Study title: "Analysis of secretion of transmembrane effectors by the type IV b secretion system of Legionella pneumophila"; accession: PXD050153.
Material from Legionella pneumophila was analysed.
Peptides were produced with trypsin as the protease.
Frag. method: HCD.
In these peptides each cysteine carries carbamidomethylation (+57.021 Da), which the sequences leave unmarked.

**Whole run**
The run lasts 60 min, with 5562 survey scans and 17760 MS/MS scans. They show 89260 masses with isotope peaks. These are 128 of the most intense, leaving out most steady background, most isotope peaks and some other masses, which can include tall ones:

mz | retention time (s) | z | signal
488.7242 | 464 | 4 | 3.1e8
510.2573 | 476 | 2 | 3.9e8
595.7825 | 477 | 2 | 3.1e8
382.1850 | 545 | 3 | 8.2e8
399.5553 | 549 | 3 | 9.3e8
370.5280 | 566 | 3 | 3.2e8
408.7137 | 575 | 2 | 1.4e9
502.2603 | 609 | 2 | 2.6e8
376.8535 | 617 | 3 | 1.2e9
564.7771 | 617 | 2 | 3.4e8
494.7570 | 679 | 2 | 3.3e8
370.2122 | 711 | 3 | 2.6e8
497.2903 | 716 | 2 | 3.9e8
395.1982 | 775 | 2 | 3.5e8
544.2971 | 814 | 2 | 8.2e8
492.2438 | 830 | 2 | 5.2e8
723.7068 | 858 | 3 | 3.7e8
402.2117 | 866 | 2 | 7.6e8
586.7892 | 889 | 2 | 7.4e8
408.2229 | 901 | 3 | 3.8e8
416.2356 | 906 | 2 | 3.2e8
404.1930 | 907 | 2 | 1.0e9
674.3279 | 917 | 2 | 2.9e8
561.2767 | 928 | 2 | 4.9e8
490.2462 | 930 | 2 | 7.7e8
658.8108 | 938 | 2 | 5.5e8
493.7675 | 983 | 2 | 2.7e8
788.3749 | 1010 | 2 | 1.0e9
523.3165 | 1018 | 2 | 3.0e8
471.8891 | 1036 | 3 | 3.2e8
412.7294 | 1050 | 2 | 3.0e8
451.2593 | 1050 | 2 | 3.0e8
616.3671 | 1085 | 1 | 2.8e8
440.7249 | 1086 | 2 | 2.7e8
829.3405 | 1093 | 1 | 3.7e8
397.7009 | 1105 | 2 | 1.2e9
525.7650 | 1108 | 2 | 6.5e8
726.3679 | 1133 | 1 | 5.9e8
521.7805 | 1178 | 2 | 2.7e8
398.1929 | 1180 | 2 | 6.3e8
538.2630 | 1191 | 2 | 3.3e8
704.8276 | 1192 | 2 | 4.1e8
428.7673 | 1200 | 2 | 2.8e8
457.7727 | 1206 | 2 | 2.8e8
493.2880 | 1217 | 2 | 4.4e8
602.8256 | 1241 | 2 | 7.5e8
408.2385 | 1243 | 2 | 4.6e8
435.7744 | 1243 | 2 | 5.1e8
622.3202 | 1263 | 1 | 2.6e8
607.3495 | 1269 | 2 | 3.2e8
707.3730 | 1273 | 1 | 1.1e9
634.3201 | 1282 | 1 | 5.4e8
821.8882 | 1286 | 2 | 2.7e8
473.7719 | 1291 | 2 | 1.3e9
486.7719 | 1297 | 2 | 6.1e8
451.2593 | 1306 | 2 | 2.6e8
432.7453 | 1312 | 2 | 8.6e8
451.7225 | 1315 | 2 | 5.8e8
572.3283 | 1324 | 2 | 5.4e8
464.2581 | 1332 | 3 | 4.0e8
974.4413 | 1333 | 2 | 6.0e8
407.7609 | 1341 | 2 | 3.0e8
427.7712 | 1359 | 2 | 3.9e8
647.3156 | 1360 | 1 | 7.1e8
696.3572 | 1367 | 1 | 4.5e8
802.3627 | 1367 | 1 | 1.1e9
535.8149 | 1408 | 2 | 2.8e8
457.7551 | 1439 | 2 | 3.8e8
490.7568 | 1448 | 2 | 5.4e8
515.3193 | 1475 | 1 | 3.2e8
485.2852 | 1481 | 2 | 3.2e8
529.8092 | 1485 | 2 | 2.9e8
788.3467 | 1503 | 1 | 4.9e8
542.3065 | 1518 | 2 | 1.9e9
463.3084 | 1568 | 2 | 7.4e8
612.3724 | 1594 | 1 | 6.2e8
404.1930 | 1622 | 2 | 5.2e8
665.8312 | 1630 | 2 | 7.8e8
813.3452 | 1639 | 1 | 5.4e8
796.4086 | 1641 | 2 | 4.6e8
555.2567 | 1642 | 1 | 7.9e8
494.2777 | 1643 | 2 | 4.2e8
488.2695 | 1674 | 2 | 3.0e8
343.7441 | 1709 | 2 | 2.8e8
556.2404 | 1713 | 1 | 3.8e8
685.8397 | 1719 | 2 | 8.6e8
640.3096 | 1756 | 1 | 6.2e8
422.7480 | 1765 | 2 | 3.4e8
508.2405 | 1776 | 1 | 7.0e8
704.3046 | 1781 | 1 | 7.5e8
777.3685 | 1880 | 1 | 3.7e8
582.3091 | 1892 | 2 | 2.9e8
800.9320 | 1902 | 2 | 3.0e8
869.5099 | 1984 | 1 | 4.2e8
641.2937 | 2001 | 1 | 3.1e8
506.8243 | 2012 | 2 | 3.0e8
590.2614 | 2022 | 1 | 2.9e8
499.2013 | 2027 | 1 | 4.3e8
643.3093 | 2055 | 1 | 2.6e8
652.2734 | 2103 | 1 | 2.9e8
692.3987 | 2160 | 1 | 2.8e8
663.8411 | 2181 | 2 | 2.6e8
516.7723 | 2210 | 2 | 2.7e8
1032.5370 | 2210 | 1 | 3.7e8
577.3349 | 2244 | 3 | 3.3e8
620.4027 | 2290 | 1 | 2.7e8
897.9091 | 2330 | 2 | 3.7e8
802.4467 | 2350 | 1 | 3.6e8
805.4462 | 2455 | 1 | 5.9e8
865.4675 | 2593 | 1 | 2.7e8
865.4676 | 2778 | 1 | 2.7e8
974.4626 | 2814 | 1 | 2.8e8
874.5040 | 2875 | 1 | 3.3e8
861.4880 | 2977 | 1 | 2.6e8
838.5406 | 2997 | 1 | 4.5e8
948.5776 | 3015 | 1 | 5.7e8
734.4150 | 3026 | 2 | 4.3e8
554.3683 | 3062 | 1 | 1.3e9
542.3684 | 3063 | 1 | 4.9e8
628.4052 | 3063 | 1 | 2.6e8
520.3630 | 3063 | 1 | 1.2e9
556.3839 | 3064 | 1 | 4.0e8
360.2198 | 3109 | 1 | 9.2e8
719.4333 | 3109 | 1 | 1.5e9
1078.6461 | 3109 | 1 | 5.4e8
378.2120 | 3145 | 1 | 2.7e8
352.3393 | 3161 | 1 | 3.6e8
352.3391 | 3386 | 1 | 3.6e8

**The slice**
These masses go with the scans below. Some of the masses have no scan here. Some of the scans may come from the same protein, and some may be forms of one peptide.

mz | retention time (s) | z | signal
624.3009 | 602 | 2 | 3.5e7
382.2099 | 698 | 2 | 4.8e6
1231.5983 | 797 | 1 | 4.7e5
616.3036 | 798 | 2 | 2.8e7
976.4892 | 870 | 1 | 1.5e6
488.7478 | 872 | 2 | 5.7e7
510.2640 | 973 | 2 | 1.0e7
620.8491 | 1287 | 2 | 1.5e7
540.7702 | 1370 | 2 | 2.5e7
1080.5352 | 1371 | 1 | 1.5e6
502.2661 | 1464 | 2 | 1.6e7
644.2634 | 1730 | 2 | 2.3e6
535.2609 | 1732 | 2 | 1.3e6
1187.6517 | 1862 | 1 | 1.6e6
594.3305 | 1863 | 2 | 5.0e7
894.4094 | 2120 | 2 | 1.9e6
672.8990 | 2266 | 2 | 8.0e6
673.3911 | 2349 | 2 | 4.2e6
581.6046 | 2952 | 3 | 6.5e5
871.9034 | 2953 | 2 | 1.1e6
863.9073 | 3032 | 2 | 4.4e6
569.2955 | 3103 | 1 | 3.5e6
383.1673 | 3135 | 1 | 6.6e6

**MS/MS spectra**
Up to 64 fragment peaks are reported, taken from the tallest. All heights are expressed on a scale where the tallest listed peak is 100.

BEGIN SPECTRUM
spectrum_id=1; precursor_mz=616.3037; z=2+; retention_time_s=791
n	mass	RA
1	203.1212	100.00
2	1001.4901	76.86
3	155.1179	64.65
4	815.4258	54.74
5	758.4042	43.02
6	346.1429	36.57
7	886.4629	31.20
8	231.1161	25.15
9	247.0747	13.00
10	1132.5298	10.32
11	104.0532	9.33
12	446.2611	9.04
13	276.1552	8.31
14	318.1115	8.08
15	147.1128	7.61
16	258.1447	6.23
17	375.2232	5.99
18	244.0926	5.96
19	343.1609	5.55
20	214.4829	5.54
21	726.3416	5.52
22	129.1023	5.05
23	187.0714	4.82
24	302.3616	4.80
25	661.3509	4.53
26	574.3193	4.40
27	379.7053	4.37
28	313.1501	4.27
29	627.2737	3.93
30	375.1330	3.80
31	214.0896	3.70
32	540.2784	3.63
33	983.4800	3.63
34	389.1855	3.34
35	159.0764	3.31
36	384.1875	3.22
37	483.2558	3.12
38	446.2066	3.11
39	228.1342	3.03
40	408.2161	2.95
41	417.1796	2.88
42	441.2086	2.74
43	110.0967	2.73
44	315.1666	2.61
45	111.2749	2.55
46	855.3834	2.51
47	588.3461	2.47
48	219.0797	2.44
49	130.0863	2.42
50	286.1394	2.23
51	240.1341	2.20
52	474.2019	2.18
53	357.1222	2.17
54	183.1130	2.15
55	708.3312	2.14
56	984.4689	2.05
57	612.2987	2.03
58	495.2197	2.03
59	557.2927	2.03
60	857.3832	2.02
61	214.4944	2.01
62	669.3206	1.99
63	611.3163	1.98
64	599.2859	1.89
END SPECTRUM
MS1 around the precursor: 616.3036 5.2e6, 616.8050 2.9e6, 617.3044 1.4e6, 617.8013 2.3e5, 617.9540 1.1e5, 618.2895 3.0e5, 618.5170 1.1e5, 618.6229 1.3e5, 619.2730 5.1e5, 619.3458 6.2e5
Proposed peptide: VMDAGPSQAVEK
Confidence in the match: very high
Protein: DotO (dotO, O54567)
Assignments: 104.0532 Imm-M | 129.1023 y1-H2O | 130.0863 y1-NH3 | 147.1128 y1 | 159.0764 int. DA-CO | 187.0714 int. DA | 203.1212 a2 | 219.0797 int. MD-CO | 231.1161 b2 | 244.0926 int. DAG | 247.0747 int. MD | 258.1447 y2-H2O | 276.1552 y2 | 313.1501 int. PSQ | 318.1115 int. MDA | 346.1429 b3 | 375.1330 int. MDAG | 375.2232 y3 | 379.7053 y7++ | 384.1875 int. PSQA | 389.1855 a4 | 408.2161 y8++ | 417.1796 b4 | 446.2066 a5 | 446.2611 y4 | 474.2019 b5 | 483.2558 int. PSQAV | 557.2927 y5-NH3 | 574.3193 y5 | 612.2987 int. PSQAVE | 661.3509 y6 | 758.4042 y7 | 815.4258 y8 | 857.3832 b9 | 886.4629 y9 | 983.4800 y10-H2O | 984.4689 y10-NH3 | 1001.4901 y10 | 1132.5298 y11

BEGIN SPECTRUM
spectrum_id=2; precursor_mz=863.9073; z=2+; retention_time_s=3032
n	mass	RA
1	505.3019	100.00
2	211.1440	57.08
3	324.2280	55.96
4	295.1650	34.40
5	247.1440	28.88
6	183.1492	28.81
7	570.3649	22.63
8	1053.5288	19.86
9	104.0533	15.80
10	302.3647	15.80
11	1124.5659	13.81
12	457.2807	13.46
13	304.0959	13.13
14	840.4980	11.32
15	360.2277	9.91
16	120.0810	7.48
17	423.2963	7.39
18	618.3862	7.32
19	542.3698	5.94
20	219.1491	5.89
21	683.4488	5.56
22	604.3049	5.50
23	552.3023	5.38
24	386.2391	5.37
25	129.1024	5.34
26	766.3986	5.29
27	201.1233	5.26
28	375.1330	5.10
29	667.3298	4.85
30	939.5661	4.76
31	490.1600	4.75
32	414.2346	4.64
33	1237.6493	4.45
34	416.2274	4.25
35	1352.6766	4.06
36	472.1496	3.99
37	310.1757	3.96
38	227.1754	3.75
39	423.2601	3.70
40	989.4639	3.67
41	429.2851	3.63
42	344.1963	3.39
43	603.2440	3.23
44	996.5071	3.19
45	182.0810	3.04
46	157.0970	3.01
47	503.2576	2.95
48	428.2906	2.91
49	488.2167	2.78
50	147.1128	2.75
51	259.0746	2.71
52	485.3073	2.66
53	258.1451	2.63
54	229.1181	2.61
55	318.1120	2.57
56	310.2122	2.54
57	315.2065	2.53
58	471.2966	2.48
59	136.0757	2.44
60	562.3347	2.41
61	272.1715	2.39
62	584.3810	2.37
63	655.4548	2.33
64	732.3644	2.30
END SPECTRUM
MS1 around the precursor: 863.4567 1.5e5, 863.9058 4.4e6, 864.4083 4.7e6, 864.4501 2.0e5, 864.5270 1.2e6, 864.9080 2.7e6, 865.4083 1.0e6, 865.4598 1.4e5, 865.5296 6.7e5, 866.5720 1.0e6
Proposed peptide: DGMADLAGMVVDELYK
Confidence in the match: very high
Protein: DotO (dotO, O54567)
Assignments: 104.0533 Imm-M | 129.1024 y1-H2O | 136.0757 Imm-Y | 147.1128 y1 | 304.0959 b3 | 310.1757 y2 | 375.1330 b4 | 423.2601 y3 | 472.1496 b5-H2O | 490.1600 b5 | 552.3023 y4 | 603.2440 b6 | 667.3298 y5 | 766.3986 y6 | 996.5071 y8 | 1053.5288 y9 | 1124.5659 y10 | 1237.6493 y11 | 1352.6766 y12

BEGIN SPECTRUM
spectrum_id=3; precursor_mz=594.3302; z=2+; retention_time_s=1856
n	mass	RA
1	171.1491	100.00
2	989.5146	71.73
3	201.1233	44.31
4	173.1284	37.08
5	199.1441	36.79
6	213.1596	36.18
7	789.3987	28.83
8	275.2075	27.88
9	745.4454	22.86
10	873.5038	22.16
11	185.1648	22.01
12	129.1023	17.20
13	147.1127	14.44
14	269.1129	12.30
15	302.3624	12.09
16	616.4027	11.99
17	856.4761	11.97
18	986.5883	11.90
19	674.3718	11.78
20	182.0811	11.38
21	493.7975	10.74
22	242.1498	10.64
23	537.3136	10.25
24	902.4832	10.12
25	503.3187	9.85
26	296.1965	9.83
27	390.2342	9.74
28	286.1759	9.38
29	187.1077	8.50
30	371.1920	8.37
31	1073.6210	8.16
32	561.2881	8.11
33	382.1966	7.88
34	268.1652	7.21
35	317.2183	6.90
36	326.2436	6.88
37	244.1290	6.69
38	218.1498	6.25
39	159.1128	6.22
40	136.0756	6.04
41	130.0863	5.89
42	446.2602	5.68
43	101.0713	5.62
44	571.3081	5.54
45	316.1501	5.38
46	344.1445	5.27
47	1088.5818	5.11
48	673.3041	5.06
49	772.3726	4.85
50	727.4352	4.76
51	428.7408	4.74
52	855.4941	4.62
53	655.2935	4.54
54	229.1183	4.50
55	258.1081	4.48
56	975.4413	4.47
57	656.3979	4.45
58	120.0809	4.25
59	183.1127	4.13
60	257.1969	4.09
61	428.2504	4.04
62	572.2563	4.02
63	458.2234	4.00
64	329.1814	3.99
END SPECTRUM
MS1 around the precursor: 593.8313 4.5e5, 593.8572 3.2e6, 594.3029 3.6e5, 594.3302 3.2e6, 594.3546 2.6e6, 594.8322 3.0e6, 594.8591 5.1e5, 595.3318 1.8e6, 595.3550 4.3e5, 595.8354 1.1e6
Proposed peptide: VVSLDLDEVAK
Confidence in the match: very high
Protein: DotO (dotO, O54567)
Assignments: 129.1023 y1-H2O | 130.0863 y1-NH3 | 147.1127 y1 | 159.1128 int. VS-CO | 171.1491 a2 | 187.1077 int. VS | 199.1441 b2 | 201.1233 y2-NH3 | 218.1498 y2 | 229.1183 int. LD | 268.1652 b3-H2O | 286.1759 b3 | 316.1501 int. SLD | 317.2183 y3 | 344.1445 int. DLD | 428.2504 y4-H2O | 446.2602 y4 | 561.2881 y5 | 674.3718 y6 | 772.3726 y7-NH3 | 789.3987 y7 | 902.4832 y8 | 989.5146 y9 | 1088.5818 y10

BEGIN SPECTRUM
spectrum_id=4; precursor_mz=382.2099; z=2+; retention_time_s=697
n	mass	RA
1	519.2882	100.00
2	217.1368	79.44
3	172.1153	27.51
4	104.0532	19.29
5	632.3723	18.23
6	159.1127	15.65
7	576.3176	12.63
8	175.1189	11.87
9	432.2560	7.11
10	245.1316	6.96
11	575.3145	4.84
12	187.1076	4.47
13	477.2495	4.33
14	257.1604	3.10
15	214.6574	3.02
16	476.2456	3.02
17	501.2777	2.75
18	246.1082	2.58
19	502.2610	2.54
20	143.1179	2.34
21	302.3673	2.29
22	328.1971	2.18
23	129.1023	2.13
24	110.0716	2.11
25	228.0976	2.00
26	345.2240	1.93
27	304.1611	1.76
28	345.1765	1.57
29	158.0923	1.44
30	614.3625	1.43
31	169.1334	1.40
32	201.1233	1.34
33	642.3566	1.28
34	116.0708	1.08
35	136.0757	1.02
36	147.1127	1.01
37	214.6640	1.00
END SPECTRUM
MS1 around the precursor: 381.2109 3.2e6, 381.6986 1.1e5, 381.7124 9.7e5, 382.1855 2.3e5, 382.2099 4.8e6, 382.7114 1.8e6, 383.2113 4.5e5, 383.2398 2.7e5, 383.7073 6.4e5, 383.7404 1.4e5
Proposed peptide: MISSAVR
Confidence in the match: very high
Protein: DotO (dotO, O54567)
Assignments: 104.0532 Imm-M | 158.0923 y1-NH3 | 175.1189 y1 | 201.1233 int. IS | 217.1368 a2 | 228.0976 int. SSA-H2O | 245.1316 b2 | 246.1082 int. SSA | 257.1604 y2-NH3 | 328.1971 y3-NH3 | 345.1765 int. SSAV | 345.2240 y3 | 432.2560 y4 | 501.2777 y5-H2O | 502.2610 y5-NH3 | 519.2882 y5 | 614.3625 y6-H2O | 632.3723 y6

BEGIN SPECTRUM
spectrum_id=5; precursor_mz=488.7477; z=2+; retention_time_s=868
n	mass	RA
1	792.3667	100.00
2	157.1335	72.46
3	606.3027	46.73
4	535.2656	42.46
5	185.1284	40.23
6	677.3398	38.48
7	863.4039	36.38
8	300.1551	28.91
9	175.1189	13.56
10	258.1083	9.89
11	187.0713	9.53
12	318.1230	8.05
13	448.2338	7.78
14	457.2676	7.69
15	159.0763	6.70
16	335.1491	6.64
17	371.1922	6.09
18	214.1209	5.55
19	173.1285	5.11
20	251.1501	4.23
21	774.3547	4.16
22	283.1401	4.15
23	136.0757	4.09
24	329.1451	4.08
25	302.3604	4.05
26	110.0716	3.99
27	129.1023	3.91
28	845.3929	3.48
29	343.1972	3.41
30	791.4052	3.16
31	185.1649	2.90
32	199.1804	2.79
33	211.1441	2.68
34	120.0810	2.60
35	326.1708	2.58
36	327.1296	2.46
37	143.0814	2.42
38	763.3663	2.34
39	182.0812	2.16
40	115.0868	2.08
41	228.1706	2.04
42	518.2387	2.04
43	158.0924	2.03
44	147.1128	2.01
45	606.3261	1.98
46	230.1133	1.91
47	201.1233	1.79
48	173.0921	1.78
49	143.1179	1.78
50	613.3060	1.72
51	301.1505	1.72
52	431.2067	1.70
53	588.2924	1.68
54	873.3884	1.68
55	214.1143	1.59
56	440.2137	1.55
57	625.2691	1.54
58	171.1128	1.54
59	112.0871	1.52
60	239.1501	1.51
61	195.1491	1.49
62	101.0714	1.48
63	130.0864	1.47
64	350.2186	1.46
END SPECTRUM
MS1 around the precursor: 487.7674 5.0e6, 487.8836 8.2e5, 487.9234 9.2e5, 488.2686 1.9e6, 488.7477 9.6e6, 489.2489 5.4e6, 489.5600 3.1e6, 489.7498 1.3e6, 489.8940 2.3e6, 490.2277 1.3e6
Proposed peptide: LADAASICR
Confidence in the match: very high
Protein: DotO (dotO, O54567)
Assignments: 112.0871 Imm-R-NH3 | 115.0868 int. AA-CO | 143.0814 int. AA | 157.1335 a2 | 158.0924 y1-NH3 | 159.0763 int. AS | 173.1285 int. SI-CO | 175.1189 y1 | 185.1284 b2 | 187.0713 int. AD | 201.1233 int. SI | 230.1133 int. AAS | 258.1083 int. ADA | 300.1551 b3 | 318.1230 y2-NH3 | 329.1451 int. ADAA | 335.1491 y2 | 343.1972 a4 | 371.1922 b4 | 431.2067 y3-NH3 | 448.2338 y3 | 518.2387 y4-NH3 | 535.2656 y4 | 588.2924 y5-H2O | 606.3027 y5 | 677.3398 y6 | 774.3547 y7-H2O | 792.3667 y7 | 845.3929 y8-H2O | 863.4039 y8

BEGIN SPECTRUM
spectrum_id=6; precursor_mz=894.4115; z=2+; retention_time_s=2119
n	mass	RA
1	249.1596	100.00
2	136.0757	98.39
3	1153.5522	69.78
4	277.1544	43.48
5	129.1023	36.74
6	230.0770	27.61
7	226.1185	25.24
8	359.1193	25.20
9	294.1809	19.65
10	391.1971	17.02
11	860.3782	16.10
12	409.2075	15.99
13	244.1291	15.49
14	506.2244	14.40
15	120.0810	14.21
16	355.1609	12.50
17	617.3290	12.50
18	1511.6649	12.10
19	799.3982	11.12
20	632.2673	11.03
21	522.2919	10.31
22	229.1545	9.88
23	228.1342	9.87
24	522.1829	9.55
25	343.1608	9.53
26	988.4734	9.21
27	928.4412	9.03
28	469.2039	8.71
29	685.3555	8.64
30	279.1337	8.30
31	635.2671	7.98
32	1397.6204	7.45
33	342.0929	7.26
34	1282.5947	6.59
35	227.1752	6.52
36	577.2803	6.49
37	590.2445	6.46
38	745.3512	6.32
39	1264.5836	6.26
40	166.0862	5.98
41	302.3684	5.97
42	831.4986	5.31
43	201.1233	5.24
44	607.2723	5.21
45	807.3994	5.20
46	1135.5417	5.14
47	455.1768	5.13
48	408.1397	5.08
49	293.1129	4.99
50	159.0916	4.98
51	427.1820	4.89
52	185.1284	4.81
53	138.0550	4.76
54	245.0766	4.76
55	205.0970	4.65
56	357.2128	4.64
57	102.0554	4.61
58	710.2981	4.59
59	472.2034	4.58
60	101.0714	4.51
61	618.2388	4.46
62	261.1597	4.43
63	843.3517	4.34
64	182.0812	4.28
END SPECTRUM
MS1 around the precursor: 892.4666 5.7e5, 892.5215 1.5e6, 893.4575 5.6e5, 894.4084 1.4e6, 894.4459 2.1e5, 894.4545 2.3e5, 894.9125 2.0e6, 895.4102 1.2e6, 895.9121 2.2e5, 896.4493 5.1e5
Proposed peptide: YLNDEPQENYLDKF
Confidence in the match: very high
Protein: histidine kinase (qseC, A0A129BKN8)
Assignments: 101.0714 Imm-Q | 102.0554 Imm-E | 120.0810 Imm-F | 136.0757 Imm-Y | 166.0862 y1 | 226.1185 int. PQ | 228.1342 int. LN | 230.0770 int. ND | 244.1291 int. DK | 245.0766 int. DE | 249.1596 a2 | 277.1544 b2 | 294.1809 y2 | 343.1608 int. LND | 355.1609 int. EPQ | 357.2128 int. LDK | 359.1193 int. NDE | 391.1971 b3 | 409.2075 y3 | 469.2039 int. PQEN | 472.2034 int. LNDE | 506.2244 b4 | 522.2919 y4 | 577.2803 y9++ | 607.2723 a5 | 618.2388 b5-NH3 | 632.2673 int. PQENY | 635.2671 b5 | 685.3555 y5 | 745.3512 int. PQENYL | 799.3982 y6 | 843.3517 b7-NH3 | 860.3782 b7 | 928.4412 y7 | 1135.5417 y9-H2O | 1153.5522 y9 | 1264.5836 y10-H2O | 1282.5947 y10 | 1397.6204 y11 | 1511.6649 y12

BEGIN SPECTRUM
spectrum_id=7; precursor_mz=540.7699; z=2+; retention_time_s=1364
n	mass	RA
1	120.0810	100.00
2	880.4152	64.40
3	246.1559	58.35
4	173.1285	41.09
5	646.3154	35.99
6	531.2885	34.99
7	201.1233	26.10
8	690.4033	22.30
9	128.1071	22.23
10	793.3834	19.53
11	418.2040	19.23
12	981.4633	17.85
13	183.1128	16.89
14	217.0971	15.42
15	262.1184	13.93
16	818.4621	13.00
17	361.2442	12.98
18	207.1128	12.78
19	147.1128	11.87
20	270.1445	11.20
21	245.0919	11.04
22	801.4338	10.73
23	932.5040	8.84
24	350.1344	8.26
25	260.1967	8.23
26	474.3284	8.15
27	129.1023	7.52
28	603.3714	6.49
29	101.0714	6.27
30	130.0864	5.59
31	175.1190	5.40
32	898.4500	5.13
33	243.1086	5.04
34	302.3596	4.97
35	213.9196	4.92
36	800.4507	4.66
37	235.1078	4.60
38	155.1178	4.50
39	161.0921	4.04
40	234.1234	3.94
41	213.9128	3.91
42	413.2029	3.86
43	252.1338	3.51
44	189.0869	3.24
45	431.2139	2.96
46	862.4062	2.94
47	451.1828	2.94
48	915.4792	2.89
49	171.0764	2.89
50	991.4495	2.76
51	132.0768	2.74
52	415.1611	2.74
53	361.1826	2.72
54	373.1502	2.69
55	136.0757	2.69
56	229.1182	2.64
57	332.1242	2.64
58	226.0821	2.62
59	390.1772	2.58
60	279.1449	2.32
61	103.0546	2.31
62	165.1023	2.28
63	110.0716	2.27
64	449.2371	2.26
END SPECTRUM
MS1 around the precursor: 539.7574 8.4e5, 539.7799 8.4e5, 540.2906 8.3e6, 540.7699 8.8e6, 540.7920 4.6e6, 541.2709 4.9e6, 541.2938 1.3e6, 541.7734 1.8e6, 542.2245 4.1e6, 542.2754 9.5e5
Proposed peptide: VTSFDIGDAR
Confidence in the match: very high
Protein: DotO (dotO, O54567)
Assignments: 120.0810 Imm-F | 161.0921 int. TS-CO | 171.0764 int. TS-H2O | 173.1285 a2 | 175.1190 y1 | 183.1128 b2-H2O | 189.0869 int. TS | 201.1233 b2 | 207.1128 int. SF-CO | 217.0971 int. SF-H2O | 229.1182 int. DI | 235.1078 int. SF | 246.1559 y2 | 270.1445 b3-H2O | 332.1242 int. SFD-H2O | 350.1344 int. SFD | 361.1826 y3 | 418.2040 y4 | 451.1828 int. TSFD | 531.2885 y5 | 646.3154 y6 | 793.3834 y7 | 862.4062 y8-H2O | 880.4152 y8 | 981.4633 y9
Likely also present: FNQSELTLK, charge 2, m/z 540.29; its peaks: 147.1128 y1 | 260.1967 y2 | 262.1184 b2 | 361.2442 y3 | 390.1772 b3 | 474.3284 y4 | 603.3714 y5 | 690.4033 y6 | 818.4621 y7 | 932.5040 y8

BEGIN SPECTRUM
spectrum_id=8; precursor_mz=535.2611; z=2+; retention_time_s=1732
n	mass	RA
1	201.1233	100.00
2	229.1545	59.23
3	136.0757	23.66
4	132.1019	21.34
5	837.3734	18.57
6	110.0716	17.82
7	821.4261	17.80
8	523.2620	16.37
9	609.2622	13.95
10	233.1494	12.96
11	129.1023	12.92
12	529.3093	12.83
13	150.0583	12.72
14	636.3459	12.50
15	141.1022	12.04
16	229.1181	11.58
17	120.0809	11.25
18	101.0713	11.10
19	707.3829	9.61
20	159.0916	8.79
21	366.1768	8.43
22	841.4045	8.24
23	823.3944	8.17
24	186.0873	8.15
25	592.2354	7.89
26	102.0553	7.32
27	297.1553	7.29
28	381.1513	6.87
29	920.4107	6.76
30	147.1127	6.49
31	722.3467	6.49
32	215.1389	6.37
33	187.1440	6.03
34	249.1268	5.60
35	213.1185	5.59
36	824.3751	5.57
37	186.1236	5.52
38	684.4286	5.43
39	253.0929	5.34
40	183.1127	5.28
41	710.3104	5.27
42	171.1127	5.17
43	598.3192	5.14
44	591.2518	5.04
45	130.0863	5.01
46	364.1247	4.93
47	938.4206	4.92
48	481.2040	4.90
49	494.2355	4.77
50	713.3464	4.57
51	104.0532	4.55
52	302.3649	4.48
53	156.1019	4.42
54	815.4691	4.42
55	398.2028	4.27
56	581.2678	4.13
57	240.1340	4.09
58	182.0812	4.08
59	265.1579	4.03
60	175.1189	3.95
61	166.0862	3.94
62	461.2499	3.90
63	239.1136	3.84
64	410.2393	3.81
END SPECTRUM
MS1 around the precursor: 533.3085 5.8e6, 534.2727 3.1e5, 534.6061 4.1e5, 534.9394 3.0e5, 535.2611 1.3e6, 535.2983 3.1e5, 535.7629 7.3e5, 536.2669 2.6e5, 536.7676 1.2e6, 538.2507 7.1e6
Proposed peptide: DIQDHLDTL
Confidence in the match: very high
Protein: histidine kinase (qseC, A0A129BKN8)
Assignments: 101.0713 Imm-Q | 110.0716 Imm-H | 132.1019 y1 | 201.1233 a2 | 215.1389 y2-H2O | 229.1181 b2 | 233.1494 y2 | 253.0929 int. DH | 366.1768 int. DHL | 381.1513 int. QDH | 481.2040 int. DHLD | 494.2355 int. IQDH | 581.2678 a5 | 591.2518 b5-H2O | 592.2354 b5-NH3 | 598.3192 y5 | 609.2622 b5 | 713.3464 y6 | 722.3467 b6 | 823.3944 y7-H2O | 824.3751 y7-NH3 | 837.3734 b7 | 841.4045 y7 | 920.4107 b8-H2O | 938.4206 b8

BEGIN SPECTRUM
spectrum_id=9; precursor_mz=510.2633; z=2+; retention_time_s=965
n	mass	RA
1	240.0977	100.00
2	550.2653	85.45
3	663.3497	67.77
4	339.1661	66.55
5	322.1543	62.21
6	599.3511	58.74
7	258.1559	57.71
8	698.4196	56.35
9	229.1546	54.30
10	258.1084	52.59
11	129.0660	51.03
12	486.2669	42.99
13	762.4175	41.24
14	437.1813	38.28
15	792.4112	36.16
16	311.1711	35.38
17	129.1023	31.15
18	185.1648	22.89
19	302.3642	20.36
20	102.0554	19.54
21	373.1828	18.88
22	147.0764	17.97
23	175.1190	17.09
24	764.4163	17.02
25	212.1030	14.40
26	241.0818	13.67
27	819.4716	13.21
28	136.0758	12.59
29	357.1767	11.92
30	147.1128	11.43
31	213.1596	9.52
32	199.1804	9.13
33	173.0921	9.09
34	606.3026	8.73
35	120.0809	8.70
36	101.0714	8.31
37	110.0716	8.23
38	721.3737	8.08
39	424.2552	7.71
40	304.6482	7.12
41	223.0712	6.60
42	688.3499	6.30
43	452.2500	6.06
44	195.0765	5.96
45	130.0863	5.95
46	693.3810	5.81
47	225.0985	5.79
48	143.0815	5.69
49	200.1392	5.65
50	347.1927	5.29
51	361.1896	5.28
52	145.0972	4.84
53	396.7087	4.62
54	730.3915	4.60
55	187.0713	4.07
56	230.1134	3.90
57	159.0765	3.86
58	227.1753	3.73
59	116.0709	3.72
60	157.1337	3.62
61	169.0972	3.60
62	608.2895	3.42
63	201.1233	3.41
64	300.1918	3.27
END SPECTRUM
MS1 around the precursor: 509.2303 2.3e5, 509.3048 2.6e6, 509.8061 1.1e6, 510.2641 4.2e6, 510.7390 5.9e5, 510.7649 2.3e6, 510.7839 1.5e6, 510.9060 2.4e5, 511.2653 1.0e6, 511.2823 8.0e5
Proposed peptide: EQVIIDM[Oxidation]R
Confidence in the match: very high
Protein: DotO (dotO, O54567)
Assignments: 101.0714 Imm-Q | 102.0554 a1 | 175.1190 y1 | 185.1648 int. VI-CO | 199.1804 int. II-CO | 213.1596 int. VI | 227.1753 int. II | 230.1134 a2 | 240.0977 b2-H2O | 241.0818 b2-NH3 | 258.1084 b2 | 258.1559 y2-CH4SO | 322.1543 y2 | 339.1661 b3-H2O | 357.1767 b3 | 373.1828 y3-CH4SO | 437.1813 y3 | 452.2500 b4-H2O | 486.2669 y4-CH4SO | 550.2653 y4 | 599.3511 y5-CH4SO | 663.3497 y5 | 698.4196 y6-CH4SO | 762.4175 y6

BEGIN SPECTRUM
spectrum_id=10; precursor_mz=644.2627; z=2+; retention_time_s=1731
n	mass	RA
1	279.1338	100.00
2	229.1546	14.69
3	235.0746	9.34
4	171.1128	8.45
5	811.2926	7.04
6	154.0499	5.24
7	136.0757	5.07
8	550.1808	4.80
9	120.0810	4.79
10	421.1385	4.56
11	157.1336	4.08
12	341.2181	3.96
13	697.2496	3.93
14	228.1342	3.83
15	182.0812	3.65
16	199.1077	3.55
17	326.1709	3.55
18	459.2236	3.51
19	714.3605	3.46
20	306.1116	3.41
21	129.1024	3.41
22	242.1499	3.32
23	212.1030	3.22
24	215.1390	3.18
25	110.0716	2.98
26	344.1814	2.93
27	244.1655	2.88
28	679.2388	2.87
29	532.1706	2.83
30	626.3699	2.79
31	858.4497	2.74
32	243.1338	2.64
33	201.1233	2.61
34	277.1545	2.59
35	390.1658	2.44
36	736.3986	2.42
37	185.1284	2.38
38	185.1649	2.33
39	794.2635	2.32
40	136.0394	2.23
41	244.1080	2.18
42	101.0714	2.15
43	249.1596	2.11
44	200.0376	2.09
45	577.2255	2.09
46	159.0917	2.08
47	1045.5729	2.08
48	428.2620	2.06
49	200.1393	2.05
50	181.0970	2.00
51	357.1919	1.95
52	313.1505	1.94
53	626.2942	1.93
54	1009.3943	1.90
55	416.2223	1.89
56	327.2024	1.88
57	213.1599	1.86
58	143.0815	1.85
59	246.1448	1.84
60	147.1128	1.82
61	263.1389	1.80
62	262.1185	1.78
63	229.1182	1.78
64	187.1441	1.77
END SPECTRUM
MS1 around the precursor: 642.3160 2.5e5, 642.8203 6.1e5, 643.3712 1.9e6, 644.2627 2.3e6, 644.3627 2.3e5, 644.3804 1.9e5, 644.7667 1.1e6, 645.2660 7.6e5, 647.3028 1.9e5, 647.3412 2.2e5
Proposed peptide: SM[Oxidation]ADEFNPTPY
Confidence in the match: very high
Protein: DotO (dotO, O54567)
Assignments: 120.0810 Imm-F | 136.0757 Imm-Y | 171.1128 int. PT-CO | 181.0970 int. PT-H2O | 182.0812 y1 | 199.1077 int. PT | 212.1030 int. NP | 235.0746 b2 | 262.1185 int. FN | 279.1338 y2 | 306.1116 b3 | 313.1505 int. NPT | 421.1385 b4 | 459.2236 y4-H2O | 532.1706 b5-H2O | 550.1808 b5 | 679.2388 b6-H2O | 697.2496 b6 | 794.2635 b7-NH3 | 811.2926 b7 | 1009.3943 b9

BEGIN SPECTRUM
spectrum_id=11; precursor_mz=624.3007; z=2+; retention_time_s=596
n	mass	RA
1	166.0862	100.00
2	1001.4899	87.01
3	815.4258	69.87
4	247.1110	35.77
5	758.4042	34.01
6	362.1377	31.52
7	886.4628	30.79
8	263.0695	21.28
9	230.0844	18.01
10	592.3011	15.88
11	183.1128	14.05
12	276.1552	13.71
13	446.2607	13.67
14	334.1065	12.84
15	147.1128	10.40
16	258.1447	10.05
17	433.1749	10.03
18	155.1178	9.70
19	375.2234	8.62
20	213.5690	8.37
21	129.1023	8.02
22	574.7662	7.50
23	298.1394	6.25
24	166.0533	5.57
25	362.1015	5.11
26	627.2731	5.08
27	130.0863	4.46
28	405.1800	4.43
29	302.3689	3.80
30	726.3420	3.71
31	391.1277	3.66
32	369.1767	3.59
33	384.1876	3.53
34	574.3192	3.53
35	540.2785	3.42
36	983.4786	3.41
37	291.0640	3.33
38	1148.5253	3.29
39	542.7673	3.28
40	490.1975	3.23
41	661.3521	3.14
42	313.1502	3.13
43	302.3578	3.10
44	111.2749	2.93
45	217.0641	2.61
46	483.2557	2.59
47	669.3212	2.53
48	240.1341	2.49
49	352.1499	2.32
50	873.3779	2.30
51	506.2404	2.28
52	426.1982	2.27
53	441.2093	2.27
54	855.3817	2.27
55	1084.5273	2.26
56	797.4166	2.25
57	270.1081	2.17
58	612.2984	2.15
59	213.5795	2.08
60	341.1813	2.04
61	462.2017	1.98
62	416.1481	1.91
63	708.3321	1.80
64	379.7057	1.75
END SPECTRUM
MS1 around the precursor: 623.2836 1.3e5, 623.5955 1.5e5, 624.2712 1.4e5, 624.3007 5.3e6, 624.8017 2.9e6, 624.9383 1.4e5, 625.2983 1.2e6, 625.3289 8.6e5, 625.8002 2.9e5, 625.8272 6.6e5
Against scan 1, the neutral mass is about 15.99 Da heavier. Shared peaks include that scan's y4, y5, y6, y7, y7++, y8, y9 and y10. Moved by the same mass: that scan's b2 to 247.1110, b3 to 362.1377, b4 to 433.1749, b5 to 490.1975, b9 to 873.3779.
Proposed peptide: VM[Oxidation]DAGPSQAVEK
Confidence in the match: very high
Protein: DotO (dotO, O54567)
Assignments: 129.1023 y1-H2O | 130.0863 y1-NH3 | 147.1128 y1 | 183.1128 b2-CH4SO | 247.1110 b2 | 258.1447 y2-H2O | 263.0695 int. M[Oxidation]D | 276.1552 y2 | 298.1394 b3-CH4SO | 313.1502 int. PSQ | 334.1065 int. M[Oxidation]DA | 362.1377 b3 | 369.1767 b4-CH4SO | 375.2234 y3 | 379.7057 y7++ | 384.1876 int. PSQA | 391.1277 int. M[Oxidation]DAG | 405.1800 a4 | 426.1982 b5-CH4SO | 433.1749 b4 | 446.2607 y4 | 462.2017 a5 | 483.2557 int. PSQAV | 490.1975 b5 | 542.7673 y11-CH4SO++ | 574.3192 y5 | 574.7662 y11++ | 592.3011 prec-CH4SO++ | 612.2984 int. PSQAVE | 661.3521 y6 | 758.4042 y7 | 797.4166 y8-H2O | 815.4258 y8 | 873.3779 b9 | 886.4628 y9 | 983.4786 y10-H2O | 1001.4899 y10 | 1084.5273 y11-CH4SO | 1148.5253 y11

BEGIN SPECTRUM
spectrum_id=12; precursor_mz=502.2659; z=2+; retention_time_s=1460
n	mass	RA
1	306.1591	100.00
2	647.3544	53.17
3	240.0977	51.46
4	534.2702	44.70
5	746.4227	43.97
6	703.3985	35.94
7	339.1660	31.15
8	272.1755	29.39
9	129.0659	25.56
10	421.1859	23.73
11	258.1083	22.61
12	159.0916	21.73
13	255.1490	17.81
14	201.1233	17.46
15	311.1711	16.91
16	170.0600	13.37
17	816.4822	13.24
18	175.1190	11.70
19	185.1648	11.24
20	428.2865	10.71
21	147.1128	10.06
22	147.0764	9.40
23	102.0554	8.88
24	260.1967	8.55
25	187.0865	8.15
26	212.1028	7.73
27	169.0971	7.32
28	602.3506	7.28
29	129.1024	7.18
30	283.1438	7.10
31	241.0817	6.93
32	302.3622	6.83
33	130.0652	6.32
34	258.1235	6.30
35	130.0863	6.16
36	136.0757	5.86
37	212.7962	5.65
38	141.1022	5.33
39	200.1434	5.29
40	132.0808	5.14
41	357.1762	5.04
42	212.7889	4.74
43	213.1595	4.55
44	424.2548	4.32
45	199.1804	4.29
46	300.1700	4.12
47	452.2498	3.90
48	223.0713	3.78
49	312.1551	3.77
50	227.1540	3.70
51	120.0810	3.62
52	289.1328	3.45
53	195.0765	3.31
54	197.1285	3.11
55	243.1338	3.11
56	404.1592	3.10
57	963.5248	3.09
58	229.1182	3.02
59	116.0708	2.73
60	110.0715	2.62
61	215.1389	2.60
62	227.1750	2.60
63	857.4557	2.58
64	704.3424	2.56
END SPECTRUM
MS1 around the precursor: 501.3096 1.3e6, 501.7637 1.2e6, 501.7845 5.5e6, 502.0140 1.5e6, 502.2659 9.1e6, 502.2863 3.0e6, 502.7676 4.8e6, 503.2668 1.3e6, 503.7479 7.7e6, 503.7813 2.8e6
Compared with scan 9, the neutral mass is about 15.99 Da lighter. Recurring here: that scan's b2, b3 and y1. Shifted by that mass: that scan's y2 to 306.1591, y3 to 421.1859, y4 to 534.2702, y5 to 647.3544, y6 to 746.4227.
Proposed peptide: EQVIIDMR
Confidence in the match: very high
Protein: DotO (dotO, O54567)
Assignments: 102.0554 a1 | 175.1190 y1 | 185.1648 int. VI-CO | 199.1804 int. II-CO | 201.1233 int. ID-CO | 213.1595 int. VI | 227.1750 int. II | 229.1182 int. ID | 240.0977 b2-H2O | 241.0817 b2-NH3 | 258.1083 b2 | 289.1328 y2-NH3 | 306.1591 y2 | 339.1660 b3-H2O | 357.1762 b3 | 404.1592 y3-NH3 | 421.1859 y3 | 452.2498 b4-H2O | 534.2702 y4 | 647.3544 y5 | 746.4227 y6 | 857.4557 y7-NH3

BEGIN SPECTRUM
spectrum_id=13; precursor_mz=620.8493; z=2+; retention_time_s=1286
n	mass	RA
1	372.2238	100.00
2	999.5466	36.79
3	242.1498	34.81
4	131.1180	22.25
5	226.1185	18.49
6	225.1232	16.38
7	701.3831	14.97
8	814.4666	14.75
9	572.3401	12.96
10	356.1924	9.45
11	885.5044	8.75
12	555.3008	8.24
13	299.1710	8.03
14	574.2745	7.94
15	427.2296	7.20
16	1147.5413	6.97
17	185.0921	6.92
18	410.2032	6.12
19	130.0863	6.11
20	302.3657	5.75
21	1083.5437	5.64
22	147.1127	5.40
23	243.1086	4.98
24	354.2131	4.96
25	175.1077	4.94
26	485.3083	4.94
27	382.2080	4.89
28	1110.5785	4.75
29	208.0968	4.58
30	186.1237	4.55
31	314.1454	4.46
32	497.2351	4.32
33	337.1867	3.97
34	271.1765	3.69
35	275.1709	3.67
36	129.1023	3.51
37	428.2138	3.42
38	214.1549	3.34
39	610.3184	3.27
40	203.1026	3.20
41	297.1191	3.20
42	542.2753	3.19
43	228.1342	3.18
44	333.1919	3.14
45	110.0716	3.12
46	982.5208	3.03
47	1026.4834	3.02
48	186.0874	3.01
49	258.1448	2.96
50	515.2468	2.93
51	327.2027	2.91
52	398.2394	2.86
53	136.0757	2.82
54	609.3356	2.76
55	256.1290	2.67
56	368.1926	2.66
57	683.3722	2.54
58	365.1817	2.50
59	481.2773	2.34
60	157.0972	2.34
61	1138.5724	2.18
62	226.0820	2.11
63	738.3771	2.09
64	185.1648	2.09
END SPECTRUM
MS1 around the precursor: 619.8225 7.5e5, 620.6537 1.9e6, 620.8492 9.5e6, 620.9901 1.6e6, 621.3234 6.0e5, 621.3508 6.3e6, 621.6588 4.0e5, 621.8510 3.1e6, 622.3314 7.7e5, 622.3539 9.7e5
Proposed peptide: IQNALESIPQK
Confidence in the match: very high
Protein: histidine kinase (qseC, A0A129BKN8)
Assignments: 129.1023 y1-H2O | 130.0863 y1-NH3 | 147.1127 y1 | 186.0874 int. NA | 214.1549 a2 | 225.1232 b2-NH3 | 226.1185 int. PQ | 242.1498 b2 | 243.1086 int. QN | 258.1448 y2-NH3 | 275.1709 y2 | 299.1710 int. NAL | 314.1454 int. QNA | 354.2131 y3-H2O | 356.1924 b3 | 372.2238 y3 | 410.2032 b4-NH3 | 427.2296 b4 | 428.2138 int. NALE | 485.3083 y4 | 555.3008 y10-H2O++ | 572.3401 y5 | 683.3722 y6-H2O | 701.3831 y6 | 738.3771 b7-H2O | 814.4666 y7 | 885.5044 y8 | 982.5208 y9-NH3 | 999.5466 y9 | 1110.5785 y10-NH3

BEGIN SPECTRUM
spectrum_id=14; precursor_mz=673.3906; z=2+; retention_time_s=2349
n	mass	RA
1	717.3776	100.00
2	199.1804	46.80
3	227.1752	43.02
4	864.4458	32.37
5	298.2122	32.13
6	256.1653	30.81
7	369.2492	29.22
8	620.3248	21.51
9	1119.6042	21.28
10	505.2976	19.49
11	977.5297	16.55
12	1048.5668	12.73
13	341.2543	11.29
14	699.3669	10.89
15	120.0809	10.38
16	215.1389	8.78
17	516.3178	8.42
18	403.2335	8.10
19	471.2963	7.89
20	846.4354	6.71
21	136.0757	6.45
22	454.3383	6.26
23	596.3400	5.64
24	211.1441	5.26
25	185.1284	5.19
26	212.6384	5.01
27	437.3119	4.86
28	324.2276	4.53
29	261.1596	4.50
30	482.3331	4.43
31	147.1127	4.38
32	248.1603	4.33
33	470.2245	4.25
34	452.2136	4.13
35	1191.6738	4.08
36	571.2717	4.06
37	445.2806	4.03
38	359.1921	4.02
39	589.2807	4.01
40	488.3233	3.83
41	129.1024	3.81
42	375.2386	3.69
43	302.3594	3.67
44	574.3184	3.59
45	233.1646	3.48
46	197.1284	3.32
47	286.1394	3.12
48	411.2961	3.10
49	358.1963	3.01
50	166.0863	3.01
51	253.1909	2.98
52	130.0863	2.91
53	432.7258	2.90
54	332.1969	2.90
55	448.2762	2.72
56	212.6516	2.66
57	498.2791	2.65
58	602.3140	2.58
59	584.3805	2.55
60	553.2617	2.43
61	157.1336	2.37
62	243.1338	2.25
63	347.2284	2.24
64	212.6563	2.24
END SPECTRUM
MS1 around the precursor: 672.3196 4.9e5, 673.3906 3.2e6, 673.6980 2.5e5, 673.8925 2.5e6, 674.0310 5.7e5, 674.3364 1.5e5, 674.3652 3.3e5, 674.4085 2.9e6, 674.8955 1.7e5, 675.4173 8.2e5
Proposed peptide: LLAALFPN[Deamidated]GTVTK
Confidence in the match: very high
Protein: DotO (dotO, O54567)
Assignments: 120.0809 Imm-F | 129.1024 y1-H2O | 130.0863 y1-NH3 | 147.1127 y1 | 157.1336 int. LA-CO | 185.1284 int. LA | 199.1804 a2 | 227.1752 b2 | 233.1646 int. LF-CO | 248.1603 y2 | 256.1653 int. LAA | 261.1596 int. LF | 298.2122 b3 | 332.1969 int. ALF | 341.2543 a4 | 347.2284 y3 | 359.1921 y7++ | 369.2492 b4 | 403.2335 int. AALF | 432.7258 y8++ | 448.2762 y4 | 454.3383 a5 | 470.2245 int. PN[Deamidated]GTV | 482.3331 b5 | 505.2976 y5 | 571.2717 int. PN[Deamidated]GTVT | 602.3140 y6-H2O | 620.3248 y6 | 699.3669 y7-H2O | 717.3776 y7 | 846.4354 y8-H2O | 864.4458 y8 | 977.5297 y9 | 1048.5668 y10 | 1119.6042 y11

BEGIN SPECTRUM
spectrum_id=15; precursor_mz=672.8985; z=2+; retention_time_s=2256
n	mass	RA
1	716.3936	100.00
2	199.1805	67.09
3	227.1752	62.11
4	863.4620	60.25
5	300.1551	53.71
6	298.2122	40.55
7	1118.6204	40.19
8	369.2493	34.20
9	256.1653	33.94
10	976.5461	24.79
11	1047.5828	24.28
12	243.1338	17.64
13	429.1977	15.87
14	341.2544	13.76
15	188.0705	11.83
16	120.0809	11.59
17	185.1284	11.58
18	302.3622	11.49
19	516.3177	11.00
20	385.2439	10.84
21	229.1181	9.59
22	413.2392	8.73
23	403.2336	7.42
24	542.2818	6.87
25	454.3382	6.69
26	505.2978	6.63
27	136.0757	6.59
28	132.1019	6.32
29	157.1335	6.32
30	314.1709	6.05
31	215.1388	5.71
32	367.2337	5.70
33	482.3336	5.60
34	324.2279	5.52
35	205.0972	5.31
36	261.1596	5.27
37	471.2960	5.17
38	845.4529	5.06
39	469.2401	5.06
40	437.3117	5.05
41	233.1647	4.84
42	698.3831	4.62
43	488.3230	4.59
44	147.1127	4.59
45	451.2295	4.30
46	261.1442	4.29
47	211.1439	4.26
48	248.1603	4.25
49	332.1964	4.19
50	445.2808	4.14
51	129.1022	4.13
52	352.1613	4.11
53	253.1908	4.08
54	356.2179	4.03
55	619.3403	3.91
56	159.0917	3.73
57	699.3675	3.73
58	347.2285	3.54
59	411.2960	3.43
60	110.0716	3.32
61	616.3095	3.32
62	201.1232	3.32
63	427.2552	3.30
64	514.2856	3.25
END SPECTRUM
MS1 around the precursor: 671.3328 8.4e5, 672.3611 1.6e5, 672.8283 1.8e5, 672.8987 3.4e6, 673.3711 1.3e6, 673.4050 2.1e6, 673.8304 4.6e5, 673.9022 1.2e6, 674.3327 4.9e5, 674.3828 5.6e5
Against scan 14, this peptide measures about 0.98 Da lighter. Shared peaks include that scan's b2, b3, b4, b5, y1, y2, y3 and y5. Moved by the same mass: scan 14's y6 to 619.3403, y7 to 716.3936, y8 to 863.4620, y9 to 976.5461, y10 to 1047.5828.
Proposed peptide: LLAALFPNGTVTK
Confidence in the match: very high
Protein: DotO (dotO, O54567)
Assignments: 120.0809 Imm-F | 129.1022 y1-H2O | 147.1127 y1 | 157.1335 int. LA-CO | 185.1284 int. LA | 199.1805 a2 | 201.1232 int. TV | 227.1752 b2 | 233.1647 int. LF-CO | 248.1603 y2 | 256.1653 int. LAA | 261.1596 int. LF | 298.2122 b3 | 332.1964 int. ALF | 341.2544 a4 | 347.2285 y3 | 369.2493 b4 | 403.2336 int. AALF | 454.3382 a5 | 469.2401 int. PNGTV | 482.3336 b5 | 505.2978 y5 | 619.3403 y6 | 698.3831 y7-H2O | 699.3675 y7-NH3 | 716.3936 y7 | 845.4529 y8-H2O | 863.4620 y8 | 976.5461 y9 | 1047.5828 y10 | 1118.6204 y11

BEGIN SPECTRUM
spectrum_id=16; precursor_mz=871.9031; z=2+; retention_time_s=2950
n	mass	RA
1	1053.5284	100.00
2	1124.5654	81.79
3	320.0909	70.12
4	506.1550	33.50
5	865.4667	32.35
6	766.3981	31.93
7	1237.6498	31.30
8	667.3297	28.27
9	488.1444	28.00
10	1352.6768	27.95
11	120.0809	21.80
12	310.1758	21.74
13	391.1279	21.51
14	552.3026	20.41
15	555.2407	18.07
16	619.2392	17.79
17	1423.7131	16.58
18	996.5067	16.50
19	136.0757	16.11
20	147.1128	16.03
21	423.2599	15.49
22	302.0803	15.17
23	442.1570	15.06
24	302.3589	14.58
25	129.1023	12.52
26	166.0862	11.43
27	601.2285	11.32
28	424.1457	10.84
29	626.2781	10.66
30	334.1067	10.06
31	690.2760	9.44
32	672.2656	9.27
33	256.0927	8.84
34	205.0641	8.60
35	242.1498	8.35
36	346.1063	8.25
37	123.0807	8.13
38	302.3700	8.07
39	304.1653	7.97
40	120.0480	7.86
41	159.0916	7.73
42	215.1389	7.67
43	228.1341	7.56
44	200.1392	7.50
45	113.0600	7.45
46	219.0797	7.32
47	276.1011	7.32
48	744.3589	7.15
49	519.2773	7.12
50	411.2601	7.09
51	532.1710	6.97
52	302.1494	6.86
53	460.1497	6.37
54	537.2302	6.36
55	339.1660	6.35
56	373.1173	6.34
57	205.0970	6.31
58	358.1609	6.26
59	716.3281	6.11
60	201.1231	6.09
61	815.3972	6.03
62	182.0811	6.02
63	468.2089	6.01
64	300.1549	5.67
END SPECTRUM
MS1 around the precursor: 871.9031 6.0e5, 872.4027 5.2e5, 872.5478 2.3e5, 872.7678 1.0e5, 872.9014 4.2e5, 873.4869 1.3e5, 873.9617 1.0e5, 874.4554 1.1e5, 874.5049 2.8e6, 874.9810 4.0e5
Relative to scan 2, the neutral mass is about 15.99 Da heavier. Recurring here: that scan's y4, y5, y6, y8, y9, y10, y11 and y12. Shifted by that mass: that scan's b3 to 320.0909, b4 to 391.1279, b5 to 506.1550, b6 to 619.2392.
Proposed peptide: DGM[Oxidation]ADLAGMVVDELYK
Confidence in the match: very high
Protein: DotO (dotO, O54567)
Assignments: 129.1023 y1-H2O | 136.0757 Imm-Y | 147.1128 y1 | 205.0641 int. GM[Oxidation] | 219.0797 int. M[Oxidation]A | 242.1498 int. LAG | 256.0927 b3-CH4SO | 276.1011 int. GM[Oxidation]A | 300.1549 int. ADL | 302.0803 b3-H2O | 310.1758 y2 | 320.0909 b3 | 334.1067 int. M[Oxidation]AD | 358.1609 int. DEL | 373.1173 b4-H2O | 391.1279 b4 | 423.2599 y3 | 442.1570 b5-CH4SO | 488.1444 b5-H2O | 506.1550 b5 | 552.3026 y4 | 555.2407 b6-CH4SO | 601.2285 b6-H2O | 619.2392 b6 | 626.2781 b7-CH4SO | 667.3297 y5 | 672.2656 b7-H2O | 690.2760 b7 | 766.3981 y6 | 865.4667 y7 | 996.5067 y8 | 1053.5284 y9 | 1124.5654 y10 | 1237.6498 y11 | 1352.6768 y12 | 1423.7131 y13

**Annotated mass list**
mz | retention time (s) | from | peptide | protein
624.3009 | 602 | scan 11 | VM[Oxidation]DAGPSQAVEK | dotO
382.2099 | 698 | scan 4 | MISSAVR | dotO
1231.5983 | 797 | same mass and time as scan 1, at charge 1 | VMDAGPSQAVEK | dotO
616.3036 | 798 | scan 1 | VMDAGPSQAVEK | dotO
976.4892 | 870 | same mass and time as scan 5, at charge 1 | LADAASICR | dotO
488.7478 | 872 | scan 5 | LADAASICR | dotO
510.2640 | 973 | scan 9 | EQVIIDM[Oxidation]R | dotO
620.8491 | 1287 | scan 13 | IQNALESIPQK | qseC
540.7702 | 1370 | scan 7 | VTSFDIGDAR | dotO
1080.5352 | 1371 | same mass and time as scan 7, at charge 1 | VTSFDIGDAR | dotO
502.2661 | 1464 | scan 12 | EQVIIDMR | dotO
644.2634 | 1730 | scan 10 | SM[Oxidation]ADEFNPTPY | dotO
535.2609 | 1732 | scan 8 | DIQDHLDTL | qseC
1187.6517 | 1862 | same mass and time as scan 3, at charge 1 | VVSLDLDEVAK | dotO
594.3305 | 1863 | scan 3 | VVSLDLDEVAK | dotO
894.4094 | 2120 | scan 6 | YLNDEPQENYLDKF | qseC
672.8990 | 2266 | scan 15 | LLAALFPNGTVTK | dotO
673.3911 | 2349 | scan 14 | LLAALFPN[Deamidated]GTVTK | dotO
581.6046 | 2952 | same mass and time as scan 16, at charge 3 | DGM[Oxidation]ADLAGMVVDELYK | dotO
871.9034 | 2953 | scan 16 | DGM[Oxidation]ADLAGMVVDELYK | dotO
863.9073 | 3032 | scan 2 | DGMADLAGMVVDELYK | dotO
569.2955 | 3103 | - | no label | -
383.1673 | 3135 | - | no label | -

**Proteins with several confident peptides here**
- Scans 1, 2, 3, 4, 5, 7, 9, 10, 11, 12, 14, 15 and 16: 9 peptides of DotO (dotO, O54567). These scans cover residues 597-623, 675-683, 709-715, 723-743, 816-823, 855-866 and 947-959 of its 1009 residues.
- Scans 6, 8 and 13: 3 peptides of histidine kinase (qseC, A0A129BKN8). These scans cover residues 35-43, 67-77 and 86-99 of its 471 residues.